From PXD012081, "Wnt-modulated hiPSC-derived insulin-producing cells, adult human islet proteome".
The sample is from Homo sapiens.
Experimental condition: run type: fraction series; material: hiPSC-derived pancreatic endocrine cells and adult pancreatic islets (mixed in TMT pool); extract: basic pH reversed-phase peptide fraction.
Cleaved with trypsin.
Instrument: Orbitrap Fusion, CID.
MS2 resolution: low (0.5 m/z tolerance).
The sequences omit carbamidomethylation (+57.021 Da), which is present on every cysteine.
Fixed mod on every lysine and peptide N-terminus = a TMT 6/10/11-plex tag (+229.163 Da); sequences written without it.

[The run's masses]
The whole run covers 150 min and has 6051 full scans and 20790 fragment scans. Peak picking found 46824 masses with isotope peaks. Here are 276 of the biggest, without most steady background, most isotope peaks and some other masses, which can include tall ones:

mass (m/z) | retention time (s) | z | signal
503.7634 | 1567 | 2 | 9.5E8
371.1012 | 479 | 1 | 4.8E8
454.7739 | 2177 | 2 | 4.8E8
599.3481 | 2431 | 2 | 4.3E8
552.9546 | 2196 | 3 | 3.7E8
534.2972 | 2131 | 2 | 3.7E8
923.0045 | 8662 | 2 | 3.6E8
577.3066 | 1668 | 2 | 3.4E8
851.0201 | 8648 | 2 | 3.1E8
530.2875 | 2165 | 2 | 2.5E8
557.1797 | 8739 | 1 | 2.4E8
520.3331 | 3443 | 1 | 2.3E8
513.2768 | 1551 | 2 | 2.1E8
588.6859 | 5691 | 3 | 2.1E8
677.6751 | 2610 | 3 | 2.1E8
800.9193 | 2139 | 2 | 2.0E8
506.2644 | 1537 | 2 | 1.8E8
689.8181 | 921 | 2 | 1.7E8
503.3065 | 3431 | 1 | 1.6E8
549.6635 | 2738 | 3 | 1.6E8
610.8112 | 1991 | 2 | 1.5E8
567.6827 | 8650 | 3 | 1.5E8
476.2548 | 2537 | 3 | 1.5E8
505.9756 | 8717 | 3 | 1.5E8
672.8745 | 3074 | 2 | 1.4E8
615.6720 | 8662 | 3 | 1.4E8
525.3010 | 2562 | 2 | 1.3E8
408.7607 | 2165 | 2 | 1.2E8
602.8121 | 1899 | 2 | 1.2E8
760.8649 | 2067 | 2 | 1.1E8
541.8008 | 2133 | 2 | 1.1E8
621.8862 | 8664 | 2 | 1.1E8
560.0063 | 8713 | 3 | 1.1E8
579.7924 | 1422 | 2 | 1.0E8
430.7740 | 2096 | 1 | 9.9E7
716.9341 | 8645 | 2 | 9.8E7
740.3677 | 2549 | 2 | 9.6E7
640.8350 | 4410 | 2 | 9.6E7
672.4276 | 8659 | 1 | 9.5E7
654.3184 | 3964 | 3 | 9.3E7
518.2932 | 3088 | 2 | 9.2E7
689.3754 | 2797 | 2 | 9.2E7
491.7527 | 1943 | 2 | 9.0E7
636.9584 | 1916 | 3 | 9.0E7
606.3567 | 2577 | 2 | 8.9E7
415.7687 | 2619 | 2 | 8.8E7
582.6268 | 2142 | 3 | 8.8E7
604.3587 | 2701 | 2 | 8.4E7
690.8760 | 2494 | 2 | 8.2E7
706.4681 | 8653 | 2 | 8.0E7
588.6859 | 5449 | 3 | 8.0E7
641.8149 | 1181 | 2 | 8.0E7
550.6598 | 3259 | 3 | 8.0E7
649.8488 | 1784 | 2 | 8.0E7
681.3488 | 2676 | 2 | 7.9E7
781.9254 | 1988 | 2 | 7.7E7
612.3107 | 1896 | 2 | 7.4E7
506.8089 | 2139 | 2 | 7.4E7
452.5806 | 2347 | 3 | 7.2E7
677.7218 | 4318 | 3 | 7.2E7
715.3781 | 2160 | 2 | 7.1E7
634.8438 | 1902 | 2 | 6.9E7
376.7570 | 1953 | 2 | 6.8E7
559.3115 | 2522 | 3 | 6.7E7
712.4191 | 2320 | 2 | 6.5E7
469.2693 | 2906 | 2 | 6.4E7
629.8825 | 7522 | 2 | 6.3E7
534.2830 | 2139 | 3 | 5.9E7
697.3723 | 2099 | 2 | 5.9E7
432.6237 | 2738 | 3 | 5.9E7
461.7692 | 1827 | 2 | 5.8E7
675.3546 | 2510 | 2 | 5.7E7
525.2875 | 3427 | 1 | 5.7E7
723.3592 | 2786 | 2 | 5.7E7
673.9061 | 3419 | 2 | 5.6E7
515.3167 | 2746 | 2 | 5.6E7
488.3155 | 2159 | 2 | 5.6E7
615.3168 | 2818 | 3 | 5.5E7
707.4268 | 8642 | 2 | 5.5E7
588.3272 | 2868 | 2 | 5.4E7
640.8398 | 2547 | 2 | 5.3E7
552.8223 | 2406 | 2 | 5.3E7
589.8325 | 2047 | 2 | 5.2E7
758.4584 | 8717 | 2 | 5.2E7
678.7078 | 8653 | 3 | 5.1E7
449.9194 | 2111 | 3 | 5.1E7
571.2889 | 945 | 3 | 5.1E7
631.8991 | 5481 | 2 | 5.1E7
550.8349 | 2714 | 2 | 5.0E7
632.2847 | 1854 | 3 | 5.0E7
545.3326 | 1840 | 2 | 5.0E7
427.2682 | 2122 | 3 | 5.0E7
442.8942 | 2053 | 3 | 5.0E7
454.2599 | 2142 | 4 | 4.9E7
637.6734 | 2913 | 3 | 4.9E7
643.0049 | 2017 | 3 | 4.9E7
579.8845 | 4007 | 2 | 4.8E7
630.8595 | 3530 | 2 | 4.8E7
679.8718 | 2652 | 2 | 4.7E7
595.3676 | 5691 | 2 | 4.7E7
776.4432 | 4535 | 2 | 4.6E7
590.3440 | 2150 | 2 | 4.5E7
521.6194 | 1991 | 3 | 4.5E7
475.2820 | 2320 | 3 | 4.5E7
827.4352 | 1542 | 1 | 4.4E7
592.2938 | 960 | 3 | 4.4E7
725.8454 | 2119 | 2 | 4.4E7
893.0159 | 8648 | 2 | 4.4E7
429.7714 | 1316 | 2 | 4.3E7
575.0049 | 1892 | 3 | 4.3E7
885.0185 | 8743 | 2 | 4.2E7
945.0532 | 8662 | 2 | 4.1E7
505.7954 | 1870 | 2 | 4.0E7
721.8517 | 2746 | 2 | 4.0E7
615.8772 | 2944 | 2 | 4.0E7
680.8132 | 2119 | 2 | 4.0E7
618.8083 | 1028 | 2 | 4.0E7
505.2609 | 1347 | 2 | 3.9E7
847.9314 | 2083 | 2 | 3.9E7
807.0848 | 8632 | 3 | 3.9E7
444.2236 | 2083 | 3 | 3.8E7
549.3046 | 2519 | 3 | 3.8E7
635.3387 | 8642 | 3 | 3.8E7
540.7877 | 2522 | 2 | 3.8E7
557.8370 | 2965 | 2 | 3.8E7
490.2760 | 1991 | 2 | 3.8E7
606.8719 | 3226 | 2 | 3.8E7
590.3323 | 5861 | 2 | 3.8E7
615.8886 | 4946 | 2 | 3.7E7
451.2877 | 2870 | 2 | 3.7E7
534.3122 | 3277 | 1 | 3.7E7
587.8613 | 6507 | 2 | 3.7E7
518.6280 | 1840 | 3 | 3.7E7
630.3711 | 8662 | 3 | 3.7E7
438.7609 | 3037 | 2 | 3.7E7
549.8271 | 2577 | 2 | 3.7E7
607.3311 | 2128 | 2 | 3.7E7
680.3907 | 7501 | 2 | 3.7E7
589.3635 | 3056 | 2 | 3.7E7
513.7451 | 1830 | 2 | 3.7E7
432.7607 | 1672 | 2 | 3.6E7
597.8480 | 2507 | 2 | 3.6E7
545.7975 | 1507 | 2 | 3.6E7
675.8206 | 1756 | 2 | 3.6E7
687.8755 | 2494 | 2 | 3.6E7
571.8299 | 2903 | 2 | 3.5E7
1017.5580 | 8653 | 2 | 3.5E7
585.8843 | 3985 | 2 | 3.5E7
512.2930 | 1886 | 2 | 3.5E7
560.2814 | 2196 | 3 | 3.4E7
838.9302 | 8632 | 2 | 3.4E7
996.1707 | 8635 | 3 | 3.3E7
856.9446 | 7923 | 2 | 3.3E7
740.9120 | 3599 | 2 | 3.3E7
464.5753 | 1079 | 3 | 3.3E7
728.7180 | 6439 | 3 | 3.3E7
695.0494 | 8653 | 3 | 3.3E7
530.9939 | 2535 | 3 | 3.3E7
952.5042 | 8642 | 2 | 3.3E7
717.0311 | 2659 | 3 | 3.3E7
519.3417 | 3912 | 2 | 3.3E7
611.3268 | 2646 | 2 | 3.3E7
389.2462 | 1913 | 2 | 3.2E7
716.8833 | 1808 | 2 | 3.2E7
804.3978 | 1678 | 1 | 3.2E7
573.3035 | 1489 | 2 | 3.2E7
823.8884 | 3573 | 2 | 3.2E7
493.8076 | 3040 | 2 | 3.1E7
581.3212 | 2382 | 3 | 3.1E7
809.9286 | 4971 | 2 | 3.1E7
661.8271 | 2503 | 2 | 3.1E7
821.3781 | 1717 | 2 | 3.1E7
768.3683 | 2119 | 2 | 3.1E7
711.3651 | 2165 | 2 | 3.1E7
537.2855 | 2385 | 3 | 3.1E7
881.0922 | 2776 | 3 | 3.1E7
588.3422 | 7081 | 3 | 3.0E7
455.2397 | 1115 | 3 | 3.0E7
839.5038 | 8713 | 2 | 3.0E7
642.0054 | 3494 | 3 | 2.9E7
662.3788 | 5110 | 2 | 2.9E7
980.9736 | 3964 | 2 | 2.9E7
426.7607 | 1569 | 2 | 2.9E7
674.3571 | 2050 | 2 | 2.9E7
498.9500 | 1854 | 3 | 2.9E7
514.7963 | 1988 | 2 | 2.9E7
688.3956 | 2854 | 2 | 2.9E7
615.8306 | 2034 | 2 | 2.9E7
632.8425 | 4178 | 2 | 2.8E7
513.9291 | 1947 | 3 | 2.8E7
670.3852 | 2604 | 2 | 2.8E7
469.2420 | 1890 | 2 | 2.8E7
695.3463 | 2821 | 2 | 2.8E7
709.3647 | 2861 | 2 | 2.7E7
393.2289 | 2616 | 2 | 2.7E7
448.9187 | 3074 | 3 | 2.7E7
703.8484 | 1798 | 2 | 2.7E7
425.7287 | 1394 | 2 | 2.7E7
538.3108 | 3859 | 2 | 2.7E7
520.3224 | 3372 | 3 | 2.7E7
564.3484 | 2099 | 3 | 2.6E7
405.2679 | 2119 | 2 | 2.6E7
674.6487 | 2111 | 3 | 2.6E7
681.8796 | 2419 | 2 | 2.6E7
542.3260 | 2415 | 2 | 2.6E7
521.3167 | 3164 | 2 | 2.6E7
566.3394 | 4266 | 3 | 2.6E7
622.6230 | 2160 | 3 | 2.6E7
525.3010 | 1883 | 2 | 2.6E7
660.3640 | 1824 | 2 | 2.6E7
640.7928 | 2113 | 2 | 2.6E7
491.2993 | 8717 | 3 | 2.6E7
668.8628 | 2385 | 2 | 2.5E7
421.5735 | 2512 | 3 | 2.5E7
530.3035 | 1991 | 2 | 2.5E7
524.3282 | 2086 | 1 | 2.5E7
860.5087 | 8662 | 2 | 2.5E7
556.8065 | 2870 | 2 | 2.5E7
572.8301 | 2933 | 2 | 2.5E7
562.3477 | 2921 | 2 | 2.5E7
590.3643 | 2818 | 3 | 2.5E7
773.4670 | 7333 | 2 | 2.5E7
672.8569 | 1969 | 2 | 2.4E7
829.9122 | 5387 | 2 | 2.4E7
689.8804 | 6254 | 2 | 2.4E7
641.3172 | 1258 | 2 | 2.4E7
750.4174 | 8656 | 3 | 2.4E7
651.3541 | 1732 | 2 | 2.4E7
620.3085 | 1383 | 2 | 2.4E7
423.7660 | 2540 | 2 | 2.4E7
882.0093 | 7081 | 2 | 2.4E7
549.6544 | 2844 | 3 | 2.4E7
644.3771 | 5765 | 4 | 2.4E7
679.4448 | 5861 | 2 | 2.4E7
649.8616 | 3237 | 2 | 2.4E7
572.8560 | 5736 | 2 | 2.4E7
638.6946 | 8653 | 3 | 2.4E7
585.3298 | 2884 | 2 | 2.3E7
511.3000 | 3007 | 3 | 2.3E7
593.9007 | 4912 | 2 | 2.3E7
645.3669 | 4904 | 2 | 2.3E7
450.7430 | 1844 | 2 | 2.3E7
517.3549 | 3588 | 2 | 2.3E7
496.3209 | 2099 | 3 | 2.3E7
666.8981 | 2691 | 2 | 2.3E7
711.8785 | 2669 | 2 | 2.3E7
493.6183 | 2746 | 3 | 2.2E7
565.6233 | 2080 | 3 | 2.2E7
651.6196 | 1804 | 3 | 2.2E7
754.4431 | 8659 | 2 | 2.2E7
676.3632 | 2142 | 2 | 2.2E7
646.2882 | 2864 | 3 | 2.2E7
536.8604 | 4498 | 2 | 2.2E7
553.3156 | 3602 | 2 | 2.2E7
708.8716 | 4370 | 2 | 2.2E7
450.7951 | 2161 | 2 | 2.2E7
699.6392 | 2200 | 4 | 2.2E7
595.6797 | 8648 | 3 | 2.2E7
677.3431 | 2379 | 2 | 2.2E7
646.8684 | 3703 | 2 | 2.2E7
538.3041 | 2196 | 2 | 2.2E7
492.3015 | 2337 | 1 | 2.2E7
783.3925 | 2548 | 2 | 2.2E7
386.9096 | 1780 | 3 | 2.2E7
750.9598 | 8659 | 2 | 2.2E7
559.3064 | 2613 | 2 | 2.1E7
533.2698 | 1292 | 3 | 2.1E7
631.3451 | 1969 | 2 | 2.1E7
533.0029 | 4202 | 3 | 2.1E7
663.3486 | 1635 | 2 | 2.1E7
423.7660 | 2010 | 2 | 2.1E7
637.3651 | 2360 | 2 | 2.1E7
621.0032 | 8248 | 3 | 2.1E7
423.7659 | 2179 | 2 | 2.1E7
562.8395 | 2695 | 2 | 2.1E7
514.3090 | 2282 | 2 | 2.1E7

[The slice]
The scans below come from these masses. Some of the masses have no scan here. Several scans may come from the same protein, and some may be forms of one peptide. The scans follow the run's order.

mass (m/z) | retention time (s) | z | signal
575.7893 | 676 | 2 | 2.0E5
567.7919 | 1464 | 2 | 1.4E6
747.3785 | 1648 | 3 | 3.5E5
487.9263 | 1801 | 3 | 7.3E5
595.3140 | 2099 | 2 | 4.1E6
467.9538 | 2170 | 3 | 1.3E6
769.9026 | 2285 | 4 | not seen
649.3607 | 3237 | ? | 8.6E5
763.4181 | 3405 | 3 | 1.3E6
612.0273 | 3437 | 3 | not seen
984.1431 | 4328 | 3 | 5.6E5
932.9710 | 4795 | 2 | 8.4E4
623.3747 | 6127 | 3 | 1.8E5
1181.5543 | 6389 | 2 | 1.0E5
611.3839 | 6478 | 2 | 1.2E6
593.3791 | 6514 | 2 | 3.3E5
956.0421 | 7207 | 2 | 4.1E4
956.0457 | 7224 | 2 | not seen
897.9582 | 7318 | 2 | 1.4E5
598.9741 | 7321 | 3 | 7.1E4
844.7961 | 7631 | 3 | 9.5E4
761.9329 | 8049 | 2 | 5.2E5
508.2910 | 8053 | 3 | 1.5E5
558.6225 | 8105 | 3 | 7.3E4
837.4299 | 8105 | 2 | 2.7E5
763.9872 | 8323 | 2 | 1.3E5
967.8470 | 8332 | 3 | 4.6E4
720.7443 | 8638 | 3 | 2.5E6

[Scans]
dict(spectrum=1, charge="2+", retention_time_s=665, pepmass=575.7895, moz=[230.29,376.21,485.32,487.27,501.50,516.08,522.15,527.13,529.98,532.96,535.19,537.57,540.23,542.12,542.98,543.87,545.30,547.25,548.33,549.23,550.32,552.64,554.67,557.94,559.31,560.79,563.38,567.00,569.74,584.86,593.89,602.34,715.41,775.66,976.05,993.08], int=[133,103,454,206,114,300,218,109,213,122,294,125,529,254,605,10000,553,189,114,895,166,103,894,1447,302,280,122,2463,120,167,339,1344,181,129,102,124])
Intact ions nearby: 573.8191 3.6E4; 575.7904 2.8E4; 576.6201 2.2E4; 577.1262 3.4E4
Proposed peptide: QEDIM[Oxidation]NR, probability 0.99
Protein: Nuclear pore complex protein Nup88 (NUP88, Q99567)
Labelled peaks:
- b(2), 487.27
- y(4), 549.23
- y(4) isotope, 550.32
- parent-H2O²⁺, 567.00
- b(3), 602.34

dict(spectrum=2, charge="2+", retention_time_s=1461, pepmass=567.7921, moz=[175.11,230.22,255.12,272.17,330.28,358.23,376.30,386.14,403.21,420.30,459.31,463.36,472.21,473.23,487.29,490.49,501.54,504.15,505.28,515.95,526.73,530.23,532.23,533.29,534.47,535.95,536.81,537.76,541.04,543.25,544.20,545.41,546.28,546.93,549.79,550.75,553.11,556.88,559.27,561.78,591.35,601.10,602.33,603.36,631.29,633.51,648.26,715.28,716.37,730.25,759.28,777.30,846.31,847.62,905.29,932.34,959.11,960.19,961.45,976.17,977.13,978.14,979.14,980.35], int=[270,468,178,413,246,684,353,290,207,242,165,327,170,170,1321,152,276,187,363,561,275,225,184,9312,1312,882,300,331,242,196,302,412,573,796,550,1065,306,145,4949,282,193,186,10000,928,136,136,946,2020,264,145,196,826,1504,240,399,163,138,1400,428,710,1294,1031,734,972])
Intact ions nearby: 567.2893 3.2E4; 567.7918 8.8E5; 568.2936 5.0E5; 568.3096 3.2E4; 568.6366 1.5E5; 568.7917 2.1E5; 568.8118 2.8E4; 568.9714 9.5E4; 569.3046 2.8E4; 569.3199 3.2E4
Compared with scan 1, this peptide measures about 15.99 Da lighter. Shared peaks include scan 1's b(2) and b(3). Shifted by that mass: that scan's y(4) to 533.29.
Proposed peptide: QEDIMNR, probability 0.99
Protein: Nuclear pore complex protein Nup88 (NUP88, Q99567)
Labelled peaks:
- y(1), 175.11
- y(2)-NH3, 272.17
- a(1), 330.28
- b(1), 358.23
- y(3)-NH3, 403.21
- y(3), 420.30
- b(2), 487.29
- y(4), 533.29
- y(4) isotope, 534.47
- b(3), 602.33
- b(3) isotope, 603.36
- y(5), 648.26
- b(4), 715.28
- b(4) isotope, 716.37
- y(6), 777.30
- b(5), 846.31
- b(6), 960.19

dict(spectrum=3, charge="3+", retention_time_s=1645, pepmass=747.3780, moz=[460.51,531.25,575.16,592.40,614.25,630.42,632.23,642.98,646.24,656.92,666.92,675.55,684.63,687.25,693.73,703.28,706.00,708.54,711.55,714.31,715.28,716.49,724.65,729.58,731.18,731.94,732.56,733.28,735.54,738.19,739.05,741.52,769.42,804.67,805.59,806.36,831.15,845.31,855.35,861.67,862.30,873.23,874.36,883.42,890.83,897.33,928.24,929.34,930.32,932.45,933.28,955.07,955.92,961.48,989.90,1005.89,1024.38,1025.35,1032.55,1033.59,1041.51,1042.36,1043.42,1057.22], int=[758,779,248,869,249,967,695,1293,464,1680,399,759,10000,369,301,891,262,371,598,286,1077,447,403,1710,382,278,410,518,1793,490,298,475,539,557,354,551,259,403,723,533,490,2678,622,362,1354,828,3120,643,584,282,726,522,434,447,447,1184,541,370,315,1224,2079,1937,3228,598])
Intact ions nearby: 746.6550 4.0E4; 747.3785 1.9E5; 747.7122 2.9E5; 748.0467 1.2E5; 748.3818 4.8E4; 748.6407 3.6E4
Proposed peptide: TEAVGGEGPREPGAAGGAAGGSR, probability 0.99
Protein: Protein spire homolog 1 (SPIRE1, Q08AE8)
Labelled peaks:
- b(3), 531.25
- y(7), 575.16
- b(10)²⁺, 592.40
- b(4), 630.42
- y(8), 632.23
- b(11)²⁺, 656.92
- y(16)²⁺, 684.63
- b(5), 687.25
- y(9), 703.28
- b(7), 873.23
- b(7) isotope, 874.36
- y(21)²⁺, 890.83
- b(18)²⁺, 897.33
- y(12), 928.24
- y(12) isotope, 929.34
- b(22)²⁺, 1033.59

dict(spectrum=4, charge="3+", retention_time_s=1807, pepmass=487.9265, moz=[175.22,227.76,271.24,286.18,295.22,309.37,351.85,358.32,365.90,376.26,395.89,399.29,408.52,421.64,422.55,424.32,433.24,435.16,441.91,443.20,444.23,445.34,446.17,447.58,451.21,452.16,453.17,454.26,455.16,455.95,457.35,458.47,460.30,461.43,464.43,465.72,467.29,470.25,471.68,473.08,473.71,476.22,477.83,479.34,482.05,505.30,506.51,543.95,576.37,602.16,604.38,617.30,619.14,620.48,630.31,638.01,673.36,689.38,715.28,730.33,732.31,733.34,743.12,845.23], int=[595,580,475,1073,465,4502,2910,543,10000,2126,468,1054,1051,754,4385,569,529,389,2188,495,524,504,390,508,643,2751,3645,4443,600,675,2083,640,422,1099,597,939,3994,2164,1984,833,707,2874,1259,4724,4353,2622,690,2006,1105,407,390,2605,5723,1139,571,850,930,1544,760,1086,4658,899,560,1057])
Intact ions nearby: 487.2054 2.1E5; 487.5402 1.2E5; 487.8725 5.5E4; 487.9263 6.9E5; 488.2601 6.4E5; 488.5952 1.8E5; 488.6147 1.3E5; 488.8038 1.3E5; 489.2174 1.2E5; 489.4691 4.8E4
Proposed peptide: SHYLLNESNR, probability 0.99
Protein: Histone-lysine N-methyltransferase NSD3 (NSD3, Q9BZ95)
Labelled peaks:
- y(1), 175.22
- b(2)²⁺, 227.76
- y(2)-H2O, 271.24
- b(3)²⁺, 309.37
- b(4)²⁺, 365.90
- y(3), 376.26
- b(5)²⁺, 422.55
- b(2), 454.26
- b(2) isotope, 455.16
- b(6)-H2O²⁺, 470.25
- b(6)²⁺, 479.34
- parent-H2O³⁺, 482.05
- y(4), 505.30
- b(7)²⁺, 543.95
- b(3), 617.30
- y(5), 619.14
- b(4), 730.33
- y(6), 732.31
- y(6) isotope, 733.34

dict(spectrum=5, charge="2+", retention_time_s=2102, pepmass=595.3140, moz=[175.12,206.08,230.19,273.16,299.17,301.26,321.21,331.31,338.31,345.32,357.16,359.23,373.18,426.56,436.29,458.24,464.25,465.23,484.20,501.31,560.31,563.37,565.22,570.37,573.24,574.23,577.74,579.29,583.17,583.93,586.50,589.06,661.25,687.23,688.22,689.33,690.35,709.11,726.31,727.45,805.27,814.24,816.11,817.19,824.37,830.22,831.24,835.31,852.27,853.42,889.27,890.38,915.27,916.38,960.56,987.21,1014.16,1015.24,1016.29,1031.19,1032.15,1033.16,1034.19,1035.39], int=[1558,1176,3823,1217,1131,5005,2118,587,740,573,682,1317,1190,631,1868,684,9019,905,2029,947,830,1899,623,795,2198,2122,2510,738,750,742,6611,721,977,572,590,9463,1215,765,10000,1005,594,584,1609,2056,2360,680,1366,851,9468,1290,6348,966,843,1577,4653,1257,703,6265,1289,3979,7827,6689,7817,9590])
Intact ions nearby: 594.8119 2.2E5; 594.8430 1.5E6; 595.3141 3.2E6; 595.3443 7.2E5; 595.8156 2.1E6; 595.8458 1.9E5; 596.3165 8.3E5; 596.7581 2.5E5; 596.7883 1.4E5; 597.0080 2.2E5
Proposed peptide: AYPQYYR, probability 0.98
Protein: Cell surface hyaluronidase CEMIP2 (CEMIP2, Q9UHN6)
Labelled peaks:
- y(1), 175.12
- a(1), 273.16
- b(1), 301.26
- y(2)-NH3, 321.21
- y(2), 338.31
- a(2), 436.29
- b(2), 464.25
- b(2) isotope, 465.23
- y(3)-NH3, 484.20
- y(3), 501.31
- parent-H2O²⁺, 586.50
- b(4), 689.33
- b(4) isotope, 690.35
- y(5), 726.31
- y(5) isotope, 727.45
- a(5), 824.37
- b(5)-NH3, 835.31
- b(5), 852.27
- b(5) isotope, 853.42
- y(6), 889.27
- y(6) isotope, 890.38
- b(6), 1015.24
- b(6) isotope, 1016.29

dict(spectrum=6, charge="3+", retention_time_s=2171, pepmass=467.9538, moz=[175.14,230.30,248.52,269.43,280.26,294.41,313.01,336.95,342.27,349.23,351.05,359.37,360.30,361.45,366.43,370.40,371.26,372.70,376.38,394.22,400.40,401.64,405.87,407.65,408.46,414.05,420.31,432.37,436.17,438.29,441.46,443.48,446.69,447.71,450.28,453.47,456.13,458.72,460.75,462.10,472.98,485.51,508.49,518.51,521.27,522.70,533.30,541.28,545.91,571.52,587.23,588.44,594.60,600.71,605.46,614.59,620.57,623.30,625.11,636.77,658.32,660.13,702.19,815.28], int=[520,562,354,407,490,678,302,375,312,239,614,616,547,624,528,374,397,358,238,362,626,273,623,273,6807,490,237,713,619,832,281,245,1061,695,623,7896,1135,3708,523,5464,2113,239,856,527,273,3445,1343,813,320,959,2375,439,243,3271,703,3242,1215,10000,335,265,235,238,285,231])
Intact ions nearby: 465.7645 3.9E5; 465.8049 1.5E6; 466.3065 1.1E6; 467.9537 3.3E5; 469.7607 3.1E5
Proposed peptide: KIDEVPSR, probability 0.95
Protein: Coiled-coil domain-containing protein 93 (CCDC93, Q567U6)
Labelled peaks:
- y(1), 175.14
- y(7)²⁺ or b(3)²⁺, 408.46
- parent-H2O³⁺, 462.10
- b(4)²⁺, 472.98
- b(5)²⁺, 522.70
- y(5) or b(1), 587.23
- b(7)²⁺, 614.59
- y(6), 702.19

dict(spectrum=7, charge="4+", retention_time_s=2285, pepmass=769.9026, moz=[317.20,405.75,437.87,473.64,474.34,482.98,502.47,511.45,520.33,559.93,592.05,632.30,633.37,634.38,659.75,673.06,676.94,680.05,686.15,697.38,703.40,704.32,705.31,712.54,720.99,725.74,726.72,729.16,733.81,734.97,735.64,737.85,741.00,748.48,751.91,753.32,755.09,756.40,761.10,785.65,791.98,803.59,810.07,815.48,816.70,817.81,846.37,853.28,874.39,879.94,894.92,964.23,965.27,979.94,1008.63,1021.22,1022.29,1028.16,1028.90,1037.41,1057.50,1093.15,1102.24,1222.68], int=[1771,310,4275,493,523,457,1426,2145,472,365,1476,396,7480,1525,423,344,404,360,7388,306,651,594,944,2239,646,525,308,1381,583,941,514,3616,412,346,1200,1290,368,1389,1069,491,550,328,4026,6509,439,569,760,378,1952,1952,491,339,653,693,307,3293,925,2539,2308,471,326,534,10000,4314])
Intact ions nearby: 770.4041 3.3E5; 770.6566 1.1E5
Proposed peptide: GPSGPQGPGGPP[Oxidation]GP[Oxidation]KGNSGEP[Oxidation]GAP[Oxidation]GSK, probability 0.70; another sequence or form, probability 0.30
Protein: Collagen alpha-1(I) chain (COL1A1, P02452), if the peptide is right
Labelled peaks:
- y(4)²⁺, 317.20
- y(7)²⁺, 437.87
- y(3), 520.33
- y(4), 633.37
- y(4) isotope, 634.38
- y(12)²⁺, 659.75
- y(17)³⁺, 686.15
- b(6), 753.32
- y(20)³⁺, 756.40
- y(6), 761.10
- b(7), 810.07
- y(7), 874.39
- b(15)²⁺, 879.94
- y(14)²⁺, 894.92
- b(9), 964.23
- b(17)²⁺, 965.27
- y(16)²⁺, 979.94
- b(10), 1021.22
- b(10) isotope, 1022.29
- y(17)²⁺ or b(19)-H2O²⁺, 1028.16
- b(19)²⁺, 1037.41
- b(20)²⁺, 1102.24
- b(23)²⁺, 1222.68

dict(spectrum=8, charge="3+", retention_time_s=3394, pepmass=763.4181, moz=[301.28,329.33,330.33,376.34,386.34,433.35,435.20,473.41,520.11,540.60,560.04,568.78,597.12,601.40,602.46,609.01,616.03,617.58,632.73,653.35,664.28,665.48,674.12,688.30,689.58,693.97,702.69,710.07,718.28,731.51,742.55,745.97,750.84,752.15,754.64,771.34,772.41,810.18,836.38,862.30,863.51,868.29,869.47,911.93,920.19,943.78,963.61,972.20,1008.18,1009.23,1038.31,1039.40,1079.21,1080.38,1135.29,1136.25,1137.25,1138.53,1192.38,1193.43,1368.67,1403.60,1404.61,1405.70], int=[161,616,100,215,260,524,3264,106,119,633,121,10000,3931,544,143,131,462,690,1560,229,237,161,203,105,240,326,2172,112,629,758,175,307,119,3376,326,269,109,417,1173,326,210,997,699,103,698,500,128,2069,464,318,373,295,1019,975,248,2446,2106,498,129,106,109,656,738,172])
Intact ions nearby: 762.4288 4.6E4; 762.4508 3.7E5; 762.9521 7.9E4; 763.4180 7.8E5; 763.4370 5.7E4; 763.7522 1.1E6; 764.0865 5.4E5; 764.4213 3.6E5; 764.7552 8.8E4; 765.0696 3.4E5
Proposed peptide: TGPP[Oxidation]GPSGISGPP[Oxidation]GPP[Oxidation]GPAGK, probability 0.30; TGPPGPSGISGP[Oxidation]P[Oxidation]GPP[Oxidation]GPAGK, probability 0.10; TGPPGPSGISGPP[Oxidation]GP[Oxidation]P[Oxidation]GPAGK, probability 0.05; another sequence or form, probability 0.55
These differ only in where the modification sits.
Protein: Collagen alpha-2(I) chain (COL1A2, P08123), if the peptide is right
Labelled peaks under the best match:
- y(1), 376.34
- y(6)²⁺, 386.34
- y(2), 433.35
- y(7)²⁺, 435.20
- y(10)²⁺, 568.78
- y(11)²⁺, 597.12
- y(4), 601.40
- y(4) isotope, 602.46
- b(6), 752.15
- y(6), 771.34
- y(6) isotope, 772.41
- y(7), 868.29
- y(7) isotope, 869.47
- y(9), 1038.31
- y(9) isotope, 1039.40

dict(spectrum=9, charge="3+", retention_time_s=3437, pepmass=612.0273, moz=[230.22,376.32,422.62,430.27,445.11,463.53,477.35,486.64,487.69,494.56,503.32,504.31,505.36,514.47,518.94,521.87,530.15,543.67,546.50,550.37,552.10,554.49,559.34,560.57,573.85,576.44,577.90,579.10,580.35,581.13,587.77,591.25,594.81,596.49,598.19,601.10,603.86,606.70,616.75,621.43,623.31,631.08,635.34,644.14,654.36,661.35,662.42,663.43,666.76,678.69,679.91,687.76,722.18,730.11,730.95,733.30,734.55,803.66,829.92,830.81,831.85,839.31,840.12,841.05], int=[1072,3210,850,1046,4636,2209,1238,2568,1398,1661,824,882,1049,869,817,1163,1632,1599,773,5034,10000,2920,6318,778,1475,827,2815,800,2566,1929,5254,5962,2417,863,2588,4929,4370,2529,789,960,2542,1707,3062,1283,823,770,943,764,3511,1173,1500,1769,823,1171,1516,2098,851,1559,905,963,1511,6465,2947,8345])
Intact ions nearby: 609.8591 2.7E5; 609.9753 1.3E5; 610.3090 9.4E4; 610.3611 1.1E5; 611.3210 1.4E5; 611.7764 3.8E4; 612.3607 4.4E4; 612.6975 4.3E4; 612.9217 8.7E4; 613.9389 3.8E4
Proposed peptide: not identified

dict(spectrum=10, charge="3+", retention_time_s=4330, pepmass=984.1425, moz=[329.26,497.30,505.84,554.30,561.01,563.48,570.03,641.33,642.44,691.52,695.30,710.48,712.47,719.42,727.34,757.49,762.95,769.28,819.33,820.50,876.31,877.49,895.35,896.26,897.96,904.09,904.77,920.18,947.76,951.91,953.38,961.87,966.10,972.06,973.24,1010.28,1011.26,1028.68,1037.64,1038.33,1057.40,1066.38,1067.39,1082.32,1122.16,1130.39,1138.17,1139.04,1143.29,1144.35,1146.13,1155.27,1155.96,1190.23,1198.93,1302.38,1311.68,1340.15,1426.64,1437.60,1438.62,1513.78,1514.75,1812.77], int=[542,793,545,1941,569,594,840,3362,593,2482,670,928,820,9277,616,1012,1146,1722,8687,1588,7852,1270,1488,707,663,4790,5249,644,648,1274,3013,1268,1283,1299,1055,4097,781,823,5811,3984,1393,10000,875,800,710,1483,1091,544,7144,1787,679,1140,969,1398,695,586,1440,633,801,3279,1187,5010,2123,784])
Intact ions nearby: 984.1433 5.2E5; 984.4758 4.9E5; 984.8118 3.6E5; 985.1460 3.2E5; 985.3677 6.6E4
Proposed peptide: none found

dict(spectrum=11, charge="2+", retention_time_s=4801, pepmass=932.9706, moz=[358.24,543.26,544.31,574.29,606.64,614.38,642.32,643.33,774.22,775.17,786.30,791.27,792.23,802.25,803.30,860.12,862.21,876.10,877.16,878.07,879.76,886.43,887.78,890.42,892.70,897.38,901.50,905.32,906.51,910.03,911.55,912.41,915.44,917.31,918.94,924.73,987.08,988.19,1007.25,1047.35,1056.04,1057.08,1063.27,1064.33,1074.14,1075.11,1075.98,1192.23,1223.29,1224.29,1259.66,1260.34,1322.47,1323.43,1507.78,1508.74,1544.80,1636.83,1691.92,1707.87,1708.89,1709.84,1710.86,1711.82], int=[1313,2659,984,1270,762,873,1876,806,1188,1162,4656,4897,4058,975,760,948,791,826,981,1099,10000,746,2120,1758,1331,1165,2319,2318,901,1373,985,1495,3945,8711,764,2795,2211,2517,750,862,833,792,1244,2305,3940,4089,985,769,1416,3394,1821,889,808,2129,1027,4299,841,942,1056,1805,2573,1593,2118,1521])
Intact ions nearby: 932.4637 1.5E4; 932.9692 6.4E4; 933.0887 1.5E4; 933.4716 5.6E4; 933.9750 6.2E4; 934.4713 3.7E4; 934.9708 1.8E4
Proposed peptide: QGQVCGQSPPFQFR, probability 0.90
Protein: Calcium-binding and coiled-coil domain-containing protein 1 (CALCOCO1, Q9P1Z2)
Labelled peaks:
- b(1), 358.24
- b(3), 543.26
- b(3) isotope, 544.31
- a(4), 614.38
- b(4), 642.32
- b(4) isotope, 643.33
- a(5) or y(6)-NH3, 774.22
- y(6), 791.27
- b(5), 802.25
- y(9), 1063.27
- b(8), 1074.14
- y(10), 1223.29
- y(11), 1322.47
- y(13), 1507.78

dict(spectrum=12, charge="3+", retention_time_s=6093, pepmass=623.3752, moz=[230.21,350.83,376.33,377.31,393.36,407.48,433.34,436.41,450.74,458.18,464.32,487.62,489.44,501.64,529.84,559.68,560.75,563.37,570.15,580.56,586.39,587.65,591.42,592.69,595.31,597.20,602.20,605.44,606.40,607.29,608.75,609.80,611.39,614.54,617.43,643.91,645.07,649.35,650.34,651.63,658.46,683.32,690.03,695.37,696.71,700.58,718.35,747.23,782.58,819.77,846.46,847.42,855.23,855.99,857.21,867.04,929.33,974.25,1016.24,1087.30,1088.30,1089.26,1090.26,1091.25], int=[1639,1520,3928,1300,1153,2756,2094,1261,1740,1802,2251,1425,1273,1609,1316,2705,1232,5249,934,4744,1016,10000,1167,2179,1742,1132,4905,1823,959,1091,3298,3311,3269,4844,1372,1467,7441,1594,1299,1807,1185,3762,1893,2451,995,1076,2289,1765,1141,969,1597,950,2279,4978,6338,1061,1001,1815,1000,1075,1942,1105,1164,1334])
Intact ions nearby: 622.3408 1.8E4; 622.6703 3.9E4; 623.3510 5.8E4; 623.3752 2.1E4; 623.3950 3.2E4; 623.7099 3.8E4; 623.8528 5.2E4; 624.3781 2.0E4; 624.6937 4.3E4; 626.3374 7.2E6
Proposed peptide: KLLSTGDDFGK, probability 0.99
Protein: Echinoderm microtubule-associated protein-like 1 (EML1, O00423)
Labelled peaks:
- b(2)²⁺, 350.83
- y(1), 376.33
- y(1) isotope, 377.31
- b(3)²⁺, 407.48
- y(2), 433.34
- b(5)²⁺, 501.64
- b(6)²⁺, 529.84
- y(3), 580.56
- b(7)²⁺ or b(1), 587.65
- parent-H2O³⁺, 617.43
- b(8)²⁺, 645.07
- y(4), 695.37
- b(2), 700.58
- b(9)²⁺, 718.35
- b(10)²⁺, 747.23

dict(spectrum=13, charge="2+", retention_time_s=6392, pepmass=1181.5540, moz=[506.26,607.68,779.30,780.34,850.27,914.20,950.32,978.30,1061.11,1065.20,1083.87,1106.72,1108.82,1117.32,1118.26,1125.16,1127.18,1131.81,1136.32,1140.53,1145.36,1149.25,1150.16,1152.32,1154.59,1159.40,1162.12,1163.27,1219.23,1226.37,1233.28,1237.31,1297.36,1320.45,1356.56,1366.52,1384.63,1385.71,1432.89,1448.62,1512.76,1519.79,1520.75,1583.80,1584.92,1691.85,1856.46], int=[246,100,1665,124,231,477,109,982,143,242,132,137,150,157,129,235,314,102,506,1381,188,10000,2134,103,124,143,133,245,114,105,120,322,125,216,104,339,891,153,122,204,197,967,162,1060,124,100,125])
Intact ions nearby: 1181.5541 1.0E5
Proposed peptide: FETGDAGASATFPM[Oxidation]QCSALR, probability 0.70; FETGDAGASATFP[Oxidation]MQCSALR, probability 0.15
These differ only in where the modification sits.
Protein: Eukaryotic translation initiation factor 5A-1 (EIF5A, P63241) (or a close relative)
Labelled peaks under the best match:
- b(2), 506.26
- b(5), 779.30
- b(5) isotope, 780.34
- b(6), 850.27
- y(8) or b(8), 978.30
- b(9), 1065.20
- y(9), 1125.16
- b(10), 1136.32
- b(11), 1237.31
- y(12) or b(12), 1384.63
- y(15), 1583.80
- y(15) isotope, 1584.92

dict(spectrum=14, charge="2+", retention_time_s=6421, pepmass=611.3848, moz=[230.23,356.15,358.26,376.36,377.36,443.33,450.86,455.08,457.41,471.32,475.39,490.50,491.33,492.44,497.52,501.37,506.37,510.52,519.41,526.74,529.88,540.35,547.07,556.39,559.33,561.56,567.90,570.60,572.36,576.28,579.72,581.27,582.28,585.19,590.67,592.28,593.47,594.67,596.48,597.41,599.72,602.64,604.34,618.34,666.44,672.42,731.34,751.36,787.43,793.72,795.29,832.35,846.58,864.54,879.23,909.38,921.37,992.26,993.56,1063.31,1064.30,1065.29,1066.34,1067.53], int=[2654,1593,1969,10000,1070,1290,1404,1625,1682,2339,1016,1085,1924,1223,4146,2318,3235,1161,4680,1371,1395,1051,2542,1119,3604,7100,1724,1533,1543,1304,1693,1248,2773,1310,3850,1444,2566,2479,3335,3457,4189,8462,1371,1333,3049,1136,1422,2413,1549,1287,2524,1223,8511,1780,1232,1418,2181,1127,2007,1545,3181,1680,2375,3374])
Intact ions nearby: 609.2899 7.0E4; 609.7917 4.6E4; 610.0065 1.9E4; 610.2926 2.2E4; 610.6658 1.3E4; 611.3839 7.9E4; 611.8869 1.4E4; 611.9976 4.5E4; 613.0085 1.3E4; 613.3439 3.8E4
Proposed peptide: AGLFIDK, probability 0.99
Protein: Cell surface hyaluronidase CEMIP2 (CEMIP2, Q9UHN6)
Labelled peaks:
- b(2), 358.26
- y(1), 376.36
- y(1) isotope, 377.36
- a(3), 443.33
- b(3), 471.32
- y(2), 491.33
- parent-H2O²⁺, 602.64
- y(3), 604.34
- b(4), 618.34
- b(5), 731.34
- y(4), 751.36
- b(6), 846.58
- y(5), 864.54

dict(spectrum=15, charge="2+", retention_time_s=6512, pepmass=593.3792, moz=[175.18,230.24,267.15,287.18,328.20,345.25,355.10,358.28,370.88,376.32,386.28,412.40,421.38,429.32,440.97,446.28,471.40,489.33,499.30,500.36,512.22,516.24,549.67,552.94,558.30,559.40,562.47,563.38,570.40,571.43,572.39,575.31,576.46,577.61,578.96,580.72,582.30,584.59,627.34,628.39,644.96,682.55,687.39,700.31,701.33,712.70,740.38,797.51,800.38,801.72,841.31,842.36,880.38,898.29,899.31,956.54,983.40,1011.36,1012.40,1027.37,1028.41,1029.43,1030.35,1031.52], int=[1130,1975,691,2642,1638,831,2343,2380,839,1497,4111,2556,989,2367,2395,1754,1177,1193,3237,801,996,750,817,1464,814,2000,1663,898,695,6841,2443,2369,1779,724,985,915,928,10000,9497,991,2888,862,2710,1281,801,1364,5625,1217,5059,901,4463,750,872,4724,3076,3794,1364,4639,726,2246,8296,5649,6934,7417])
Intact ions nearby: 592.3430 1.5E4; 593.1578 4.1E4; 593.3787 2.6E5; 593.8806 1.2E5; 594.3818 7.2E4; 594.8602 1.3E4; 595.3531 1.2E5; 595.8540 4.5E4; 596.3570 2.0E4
Proposed peptide: GVLQITGLR, probability 0.99
Protein: Immunoglobulin superfamily DCC subclass member 3 (IGDCC3, Q8IVU1)
Labelled peaks:
- y(1), 175.18
- b(1), 287.18
- y(3)-NH3, 328.20
- y(3), 345.25
- a(2), 358.28
- b(2), 386.28
- y(4), 446.28
- a(3), 471.40
- b(3), 499.30
- b(3) isotope, 500.36
- y(5), 559.40
- parent-H2O²⁺, 584.59
- b(4), 627.34
- b(4) isotope, 628.39
- y(6), 687.39
- b(5), 740.38
- y(7), 800.38
- b(6), 841.31
- b(6) isotope, 842.36
- b(7)-H2O, 880.38
- b(7), 898.29
- b(8), 1011.36
- b(8) isotope, 1012.40

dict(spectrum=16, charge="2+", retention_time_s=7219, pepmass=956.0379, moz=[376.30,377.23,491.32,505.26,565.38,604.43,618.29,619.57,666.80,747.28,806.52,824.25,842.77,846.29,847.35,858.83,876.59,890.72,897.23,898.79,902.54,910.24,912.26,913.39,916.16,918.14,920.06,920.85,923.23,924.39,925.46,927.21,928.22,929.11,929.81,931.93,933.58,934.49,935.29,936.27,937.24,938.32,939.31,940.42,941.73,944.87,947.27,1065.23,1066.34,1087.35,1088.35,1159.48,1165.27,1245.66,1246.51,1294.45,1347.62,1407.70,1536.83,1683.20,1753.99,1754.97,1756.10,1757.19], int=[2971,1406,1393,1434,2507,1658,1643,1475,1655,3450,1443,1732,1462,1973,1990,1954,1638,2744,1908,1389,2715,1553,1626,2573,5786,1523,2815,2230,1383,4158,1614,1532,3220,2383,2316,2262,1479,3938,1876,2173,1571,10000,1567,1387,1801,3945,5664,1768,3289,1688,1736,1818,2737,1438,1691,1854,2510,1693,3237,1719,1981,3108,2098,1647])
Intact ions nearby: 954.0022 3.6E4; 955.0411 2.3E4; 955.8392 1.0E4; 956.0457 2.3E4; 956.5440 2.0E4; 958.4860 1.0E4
Proposed peptide: TAYTSAQLVELEK, probability 0.90
Protein: Homeobox protein Hox-B3 (HOXB3, P14651) (or a close relative)
Labelled peaks:
- y(1), 376.30
- y(2), 505.26
- b(3), 565.38
- y(3), 618.29
- y(4), 747.28
- b(6)-H2O, 806.52
- y(5), 846.29
- b(7)-H2O, 934.49
- b(7)-H2O isotope, 935.29
- parent-H2O²⁺, 947.27
- y(9), 1245.66

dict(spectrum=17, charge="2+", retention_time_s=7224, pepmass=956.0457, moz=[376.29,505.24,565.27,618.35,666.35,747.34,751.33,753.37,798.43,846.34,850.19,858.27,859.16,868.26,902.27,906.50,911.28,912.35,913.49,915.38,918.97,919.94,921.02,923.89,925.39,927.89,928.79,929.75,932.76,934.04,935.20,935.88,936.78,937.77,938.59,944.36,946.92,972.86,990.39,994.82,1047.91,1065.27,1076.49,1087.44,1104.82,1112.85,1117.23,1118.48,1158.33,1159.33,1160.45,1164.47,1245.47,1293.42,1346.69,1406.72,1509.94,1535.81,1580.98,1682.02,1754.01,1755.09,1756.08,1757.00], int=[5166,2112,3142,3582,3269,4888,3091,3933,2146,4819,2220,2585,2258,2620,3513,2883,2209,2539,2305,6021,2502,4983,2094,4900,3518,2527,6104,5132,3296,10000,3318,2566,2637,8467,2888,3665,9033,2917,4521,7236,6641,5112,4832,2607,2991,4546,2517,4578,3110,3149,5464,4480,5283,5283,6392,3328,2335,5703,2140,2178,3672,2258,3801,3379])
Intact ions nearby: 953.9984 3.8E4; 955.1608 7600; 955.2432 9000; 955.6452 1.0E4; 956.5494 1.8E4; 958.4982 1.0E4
Same precursor as scan 16 and at about the same time. Shared peaks include that scan's b(3), y(1), y(2), y(3), y(4), y(5) and y(9).
Proposed peptide: TAYTSAQLVELEK, probability 0.99
Protein: Homeobox protein Hox-B3 (HOXB3, P14651) (or a close relative)
Labelled peaks:
- y(1), 376.29
- y(2), 505.24
- b(3), 565.27
- y(3), 618.35
- b(4), 666.35
- y(4), 747.34
- b(5), 753.37
- y(5), 846.34
- parent-H2O²⁺, 946.92
- b(8), 1065.27
- y(7), 1087.44
- y(8), 1158.33
- b(9), 1164.47
- y(9), 1245.47
- b(10), 1293.42
- y(10), 1346.69
- b(11), 1406.72
- y(11), 1509.94
- b(12), 1535.81
- y(12), 1580.98

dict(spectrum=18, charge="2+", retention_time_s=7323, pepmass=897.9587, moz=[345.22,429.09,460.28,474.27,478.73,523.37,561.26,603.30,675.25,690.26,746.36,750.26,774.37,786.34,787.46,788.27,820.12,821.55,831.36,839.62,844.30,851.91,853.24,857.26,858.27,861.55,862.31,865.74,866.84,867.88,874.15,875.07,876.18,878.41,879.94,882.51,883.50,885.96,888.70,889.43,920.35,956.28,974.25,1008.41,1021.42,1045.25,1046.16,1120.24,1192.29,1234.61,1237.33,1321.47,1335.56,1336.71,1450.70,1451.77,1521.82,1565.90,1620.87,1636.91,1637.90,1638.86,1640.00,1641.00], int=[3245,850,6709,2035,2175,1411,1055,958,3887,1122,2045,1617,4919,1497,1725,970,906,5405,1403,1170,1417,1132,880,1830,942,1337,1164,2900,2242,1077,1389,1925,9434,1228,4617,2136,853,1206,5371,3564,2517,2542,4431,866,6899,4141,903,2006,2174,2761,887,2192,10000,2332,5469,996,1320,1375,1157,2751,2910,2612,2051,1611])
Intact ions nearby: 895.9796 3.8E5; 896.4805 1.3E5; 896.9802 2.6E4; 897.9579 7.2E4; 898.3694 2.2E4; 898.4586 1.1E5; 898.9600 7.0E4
Proposed peptide: DDTNVTVAFEEAVR, probability 0.99
Protein: Ras-related protein Rab-9B (RAB9B, Q9NP90)
Labelled peaks:
- y(3) or b(1), 345.22
- b(2), 460.28
- y(4), 474.27
- b(3), 561.26
- y(5), 603.30
- b(4), 675.25
- a(5), 746.36
- y(6), 750.26
- b(5), 774.37
- y(7), 821.55
- b(6)-H2O, 857.26
- parent-H2O²⁺, 888.70
- y(8), 920.35
- b(7), 974.25
- y(9), 1021.42
- y(11), 1234.61
- b(10), 1321.47
- y(12), 1335.56
- y(12) isotope, 1336.71
- y(13), 1450.70
- y(13) isotope, 1451.77
- b(12), 1521.82
- b(13), 1620.87

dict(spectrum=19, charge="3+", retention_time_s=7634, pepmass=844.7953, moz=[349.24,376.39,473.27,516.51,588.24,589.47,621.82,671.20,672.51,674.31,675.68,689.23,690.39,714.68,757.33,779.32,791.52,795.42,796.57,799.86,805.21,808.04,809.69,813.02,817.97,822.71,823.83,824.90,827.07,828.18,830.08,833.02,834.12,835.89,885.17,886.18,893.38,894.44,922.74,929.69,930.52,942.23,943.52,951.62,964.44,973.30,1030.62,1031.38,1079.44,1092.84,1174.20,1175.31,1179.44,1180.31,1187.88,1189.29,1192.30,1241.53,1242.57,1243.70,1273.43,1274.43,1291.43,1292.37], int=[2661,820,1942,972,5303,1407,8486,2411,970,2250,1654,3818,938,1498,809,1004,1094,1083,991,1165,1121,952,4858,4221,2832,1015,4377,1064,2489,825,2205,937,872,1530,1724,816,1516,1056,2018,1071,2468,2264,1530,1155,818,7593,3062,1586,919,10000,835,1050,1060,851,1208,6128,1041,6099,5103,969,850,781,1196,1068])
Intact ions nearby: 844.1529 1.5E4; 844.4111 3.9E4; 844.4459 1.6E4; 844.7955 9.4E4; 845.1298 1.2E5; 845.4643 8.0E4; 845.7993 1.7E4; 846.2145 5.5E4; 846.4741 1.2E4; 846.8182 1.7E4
Proposed peptide: AGDDTPVGYSVPIKPLDSSR, probability 0.99
Protein: Zinc finger transcription factor Trps1 (TRPS1, Q9UHF7)
Labelled peaks:
- y(3), 349.24
- b(3), 473.27
- y(7)²⁺, 516.51
- b(4), 588.24
- b(5)-H2O or y(10)²⁺, 671.20
- y(6), 674.31
- b(5), 689.23
- b(5) isotope, 690.39
- y(11)²⁺, 714.68
- b(7), 885.17
- b(7) isotope, 886.18
- y(15)²⁺, 922.74
- b(8), 942.23
- y(16)²⁺, 973.30
- y(17)²⁺, 1030.62
- b(17)²⁺, 1092.84
- b(19)²⁺, 1179.44
- b(10), 1192.30
- y(9), 1241.53
- y(9) isotope, 1242.57
- b(11), 1291.43
- b(11) isotope, 1292.37

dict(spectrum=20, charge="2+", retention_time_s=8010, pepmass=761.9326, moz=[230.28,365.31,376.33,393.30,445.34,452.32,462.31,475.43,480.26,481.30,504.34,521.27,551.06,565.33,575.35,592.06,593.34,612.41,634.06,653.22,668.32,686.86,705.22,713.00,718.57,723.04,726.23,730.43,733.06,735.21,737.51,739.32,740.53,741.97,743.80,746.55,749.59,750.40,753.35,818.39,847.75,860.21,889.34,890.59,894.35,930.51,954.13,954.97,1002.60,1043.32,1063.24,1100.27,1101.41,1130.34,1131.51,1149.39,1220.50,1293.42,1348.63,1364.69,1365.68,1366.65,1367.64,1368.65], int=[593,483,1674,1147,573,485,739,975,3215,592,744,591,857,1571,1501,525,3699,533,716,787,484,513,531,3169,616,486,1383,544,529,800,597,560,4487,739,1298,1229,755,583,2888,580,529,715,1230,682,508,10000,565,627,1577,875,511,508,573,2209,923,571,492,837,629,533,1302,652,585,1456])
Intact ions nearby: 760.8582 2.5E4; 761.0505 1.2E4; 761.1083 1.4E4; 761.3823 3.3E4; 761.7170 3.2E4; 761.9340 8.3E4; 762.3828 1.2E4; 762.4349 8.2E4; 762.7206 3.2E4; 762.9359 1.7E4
Proposed peptide: YSIPQAIFAQR, probability 0.99
Protein: One cut domain family member 2 (ONECUT2, O95948) (or a close relative)
Labelled peaks:
- a(1), 365.31
- b(1), 393.30
- a(2), 452.32
- b(2)-H2O, 462.31
- b(2), 480.26
- b(2) isotope, 481.30
- y(4)-NH3, 504.34
- y(4), 521.27
- a(3), 565.33
- b(3)-H2O, 575.35
- b(3), 593.34
- b(5), 818.39
- b(6), 889.34
- y(8), 930.51
- b(7), 1002.60
- y(9), 1043.32
- y(10), 1130.34
- y(10) isotope, 1131.51
- b(9), 1220.50
- b(10), 1348.63

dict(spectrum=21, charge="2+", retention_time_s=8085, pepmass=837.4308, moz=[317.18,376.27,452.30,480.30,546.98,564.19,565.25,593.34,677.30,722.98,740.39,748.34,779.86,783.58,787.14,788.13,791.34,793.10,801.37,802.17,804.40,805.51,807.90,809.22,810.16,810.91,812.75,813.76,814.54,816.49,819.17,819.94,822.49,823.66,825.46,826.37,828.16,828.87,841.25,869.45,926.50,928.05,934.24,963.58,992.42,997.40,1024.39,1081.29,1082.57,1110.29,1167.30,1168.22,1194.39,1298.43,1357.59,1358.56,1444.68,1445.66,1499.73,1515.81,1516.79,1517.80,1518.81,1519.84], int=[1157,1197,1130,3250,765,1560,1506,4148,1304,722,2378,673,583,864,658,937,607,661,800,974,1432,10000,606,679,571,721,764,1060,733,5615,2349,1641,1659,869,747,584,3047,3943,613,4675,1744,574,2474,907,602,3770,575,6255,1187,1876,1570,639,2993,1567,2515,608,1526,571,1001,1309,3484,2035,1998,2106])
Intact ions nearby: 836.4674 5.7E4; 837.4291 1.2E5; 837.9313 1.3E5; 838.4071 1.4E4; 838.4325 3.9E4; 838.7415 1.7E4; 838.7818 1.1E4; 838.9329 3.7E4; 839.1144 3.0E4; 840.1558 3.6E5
Proposed peptide: SYIFEGALGMSNR, probability 0.99
Protein: Vacuolar ATPase assembly integral membrane protein VMA21 (VMA21, Q3ZAQ7)
Labelled peaks:
- b(1), 317.18
- y(3), 376.27
- a(2), 452.30
- b(2), 480.30
- y(5), 564.19
- b(3), 593.34
- y(6), 677.30
- b(4), 740.39
- y(7), 748.34
- y(8)-H2O, 787.14
- y(8), 805.51
- parent-H2O²⁺, 828.16
- a(5), 841.25
- b(5), 869.45
- b(6), 926.50
- y(9), 934.24
- b(7), 997.40
- y(10), 1081.29
- a(8), 1082.57
- y(11), 1194.39
- b(10), 1298.43
- y(12), 1357.59
- y(12) isotope, 1358.56
- b(12), 1499.73

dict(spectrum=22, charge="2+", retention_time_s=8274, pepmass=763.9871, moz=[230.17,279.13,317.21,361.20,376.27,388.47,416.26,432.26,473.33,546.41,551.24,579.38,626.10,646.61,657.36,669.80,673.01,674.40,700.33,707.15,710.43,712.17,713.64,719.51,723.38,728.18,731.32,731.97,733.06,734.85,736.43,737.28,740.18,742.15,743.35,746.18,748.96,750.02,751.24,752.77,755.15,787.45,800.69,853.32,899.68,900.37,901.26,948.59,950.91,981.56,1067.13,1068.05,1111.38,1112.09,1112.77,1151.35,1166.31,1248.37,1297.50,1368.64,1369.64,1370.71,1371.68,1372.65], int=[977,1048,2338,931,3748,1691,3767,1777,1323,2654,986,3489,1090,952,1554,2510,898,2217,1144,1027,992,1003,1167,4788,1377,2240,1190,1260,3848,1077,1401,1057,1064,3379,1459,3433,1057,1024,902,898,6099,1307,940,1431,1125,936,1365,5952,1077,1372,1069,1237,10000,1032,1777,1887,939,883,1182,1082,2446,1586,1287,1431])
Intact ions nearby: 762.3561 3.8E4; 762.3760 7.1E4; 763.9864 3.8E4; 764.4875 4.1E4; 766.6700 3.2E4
Proposed peptide: SVPLNIQGLK, probability 0.99
Protein: Histone-lysine N-methyltransferase NSD3 (NSD3, Q9BZ95)
Labelled peaks:
- b(1), 317.21
- y(1), 376.27
- b(2), 416.26
- y(3), 546.41
- y(4)-NH3, 657.36
- y(4), 674.40
- b(5)-NH3, 723.38
- parent-H2O²⁺, 755.15
- y(5), 787.45
- b(7), 981.56

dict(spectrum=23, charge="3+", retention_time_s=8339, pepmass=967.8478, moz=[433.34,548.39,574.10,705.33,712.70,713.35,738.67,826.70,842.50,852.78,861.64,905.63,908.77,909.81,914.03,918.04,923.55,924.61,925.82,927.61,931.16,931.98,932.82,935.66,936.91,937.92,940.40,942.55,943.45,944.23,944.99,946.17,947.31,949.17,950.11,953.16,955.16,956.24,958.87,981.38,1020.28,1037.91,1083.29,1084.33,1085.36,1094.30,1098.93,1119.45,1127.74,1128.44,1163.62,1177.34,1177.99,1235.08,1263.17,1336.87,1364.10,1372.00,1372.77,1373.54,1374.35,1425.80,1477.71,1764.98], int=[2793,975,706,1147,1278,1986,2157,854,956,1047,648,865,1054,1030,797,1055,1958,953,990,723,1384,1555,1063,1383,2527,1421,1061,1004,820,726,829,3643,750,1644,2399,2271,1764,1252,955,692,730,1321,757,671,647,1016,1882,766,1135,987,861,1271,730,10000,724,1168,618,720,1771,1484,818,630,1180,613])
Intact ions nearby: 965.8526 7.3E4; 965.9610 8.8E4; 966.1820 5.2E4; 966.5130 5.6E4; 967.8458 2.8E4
Proposed peptide: QESMPFAVVGSDKEYQVN[Deamidated]GK, probability 0.98
Protein: Neuronal-specific septin-3 (SEPTIN3, Q9UH03)
Labelled peaks:
- y(2), 433.34
- y(3), 548.39
- b(3), 574.10
- b(4), 705.33
- y(11)²⁺, 842.50
- b(13)²⁺, 918.04
- b(7), 1020.28
- y(16)²⁺, 1098.93
- b(16)²⁺, 1128.44
- b(17)²⁺, 1177.99
- b(18)²⁺, 1235.08
- b(12), 1477.71
- y(12)-H2O, 1764.98

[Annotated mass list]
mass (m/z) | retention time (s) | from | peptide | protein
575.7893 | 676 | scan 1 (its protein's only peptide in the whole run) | QEDIM[Oxidation]NR | NUP88 (rests on one peptide)
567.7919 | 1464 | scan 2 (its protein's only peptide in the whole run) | QEDIMNR | NUP88 (rests on one peptide)
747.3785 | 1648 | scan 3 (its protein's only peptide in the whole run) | TEAVGGEGPREPGAAGGAAGGSR | SPIRE1 (rests on one peptide)
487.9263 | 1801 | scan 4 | SHYLLNESNR | NSD3
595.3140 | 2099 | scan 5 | AYPQYYR | CEMIP2
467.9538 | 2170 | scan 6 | KIDEVPSR | CCDC93
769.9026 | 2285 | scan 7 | GPSGPQGPGGPP[Oxidation]GP[Oxidation]KGNSGEP[Oxidation]GAP[Oxidation]GSK (uncertain) | COL1A1, if the peptide is right
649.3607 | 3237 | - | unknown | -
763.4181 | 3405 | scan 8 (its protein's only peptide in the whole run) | TGPP[Oxidation]GPSGISGPP[Oxidation]GPP[Oxidation]GPAGK (only a guess) | COL1A2, if the peptide is right (rests on one peptide)
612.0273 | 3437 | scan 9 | unknown | -
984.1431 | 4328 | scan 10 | unknown | -
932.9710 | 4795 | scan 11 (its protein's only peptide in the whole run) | QGQVCGQSPPFQFR | CALCOCO1 (rests on one peptide)
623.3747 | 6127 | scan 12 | KLLSTGDDFGK | EML1
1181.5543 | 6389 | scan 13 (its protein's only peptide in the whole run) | FETGDAGASATFPM[Oxidation]QCSALR (site uncertain) | EIF5A (or a close relative) (rests on one peptide)
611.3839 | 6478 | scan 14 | AGLFIDK | CEMIP2
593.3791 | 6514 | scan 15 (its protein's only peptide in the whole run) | GVLQITGLR | IGDCC3 (rests on one peptide)
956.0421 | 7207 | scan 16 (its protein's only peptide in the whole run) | TAYTSAQLVELEK | HOXB3 (or a close relative) (rests on one peptide)
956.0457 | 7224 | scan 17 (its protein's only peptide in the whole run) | TAYTSAQLVELEK | HOXB3 (or a close relative) (rests on one peptide)
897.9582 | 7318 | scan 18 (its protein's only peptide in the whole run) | DDTNVTVAFEEAVR | RAB9B (rests on one peptide)
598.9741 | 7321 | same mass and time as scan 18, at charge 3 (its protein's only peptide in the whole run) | DDTNVTVAFEEAVR | RAB9B (rests on one peptide)
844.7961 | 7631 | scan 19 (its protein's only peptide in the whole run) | AGDDTPVGYSVPIKPLDSSR | TRPS1 (rests on one peptide)
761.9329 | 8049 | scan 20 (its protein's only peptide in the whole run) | YSIPQAIFAQR | ONECUT2 (or a close relative) (rests on one peptide)
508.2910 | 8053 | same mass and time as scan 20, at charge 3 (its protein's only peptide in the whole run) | YSIPQAIFAQR | ONECUT2 (or a close relative) (rests on one peptide)
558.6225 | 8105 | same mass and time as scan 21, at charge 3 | SYIFEGALGMSNR | VMA21
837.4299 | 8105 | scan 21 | SYIFEGALGMSNR | VMA21
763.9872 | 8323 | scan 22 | SVPLNIQGLK | NSD3
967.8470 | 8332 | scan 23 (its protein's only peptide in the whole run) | QESMPFAVVGSDKEYQVN[Deamidated]GK | SEPTIN3 (rests on one peptide)
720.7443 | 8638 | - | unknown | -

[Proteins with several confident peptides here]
- Scans 4 and 22: 2 peptides of Histone-lysine N-methyltransferase NSD3 (NSD3, Q9BZ95). These scans cover residues 889-898 and 983-992 of its 1437 residues.
- Scans 5 and 14: 2 peptides of Cell surface hyaluronidase CEMIP2 (CEMIP2, Q9UHN6). These scans cover residues 727-733 and 1170-1176 of its 1383 residues.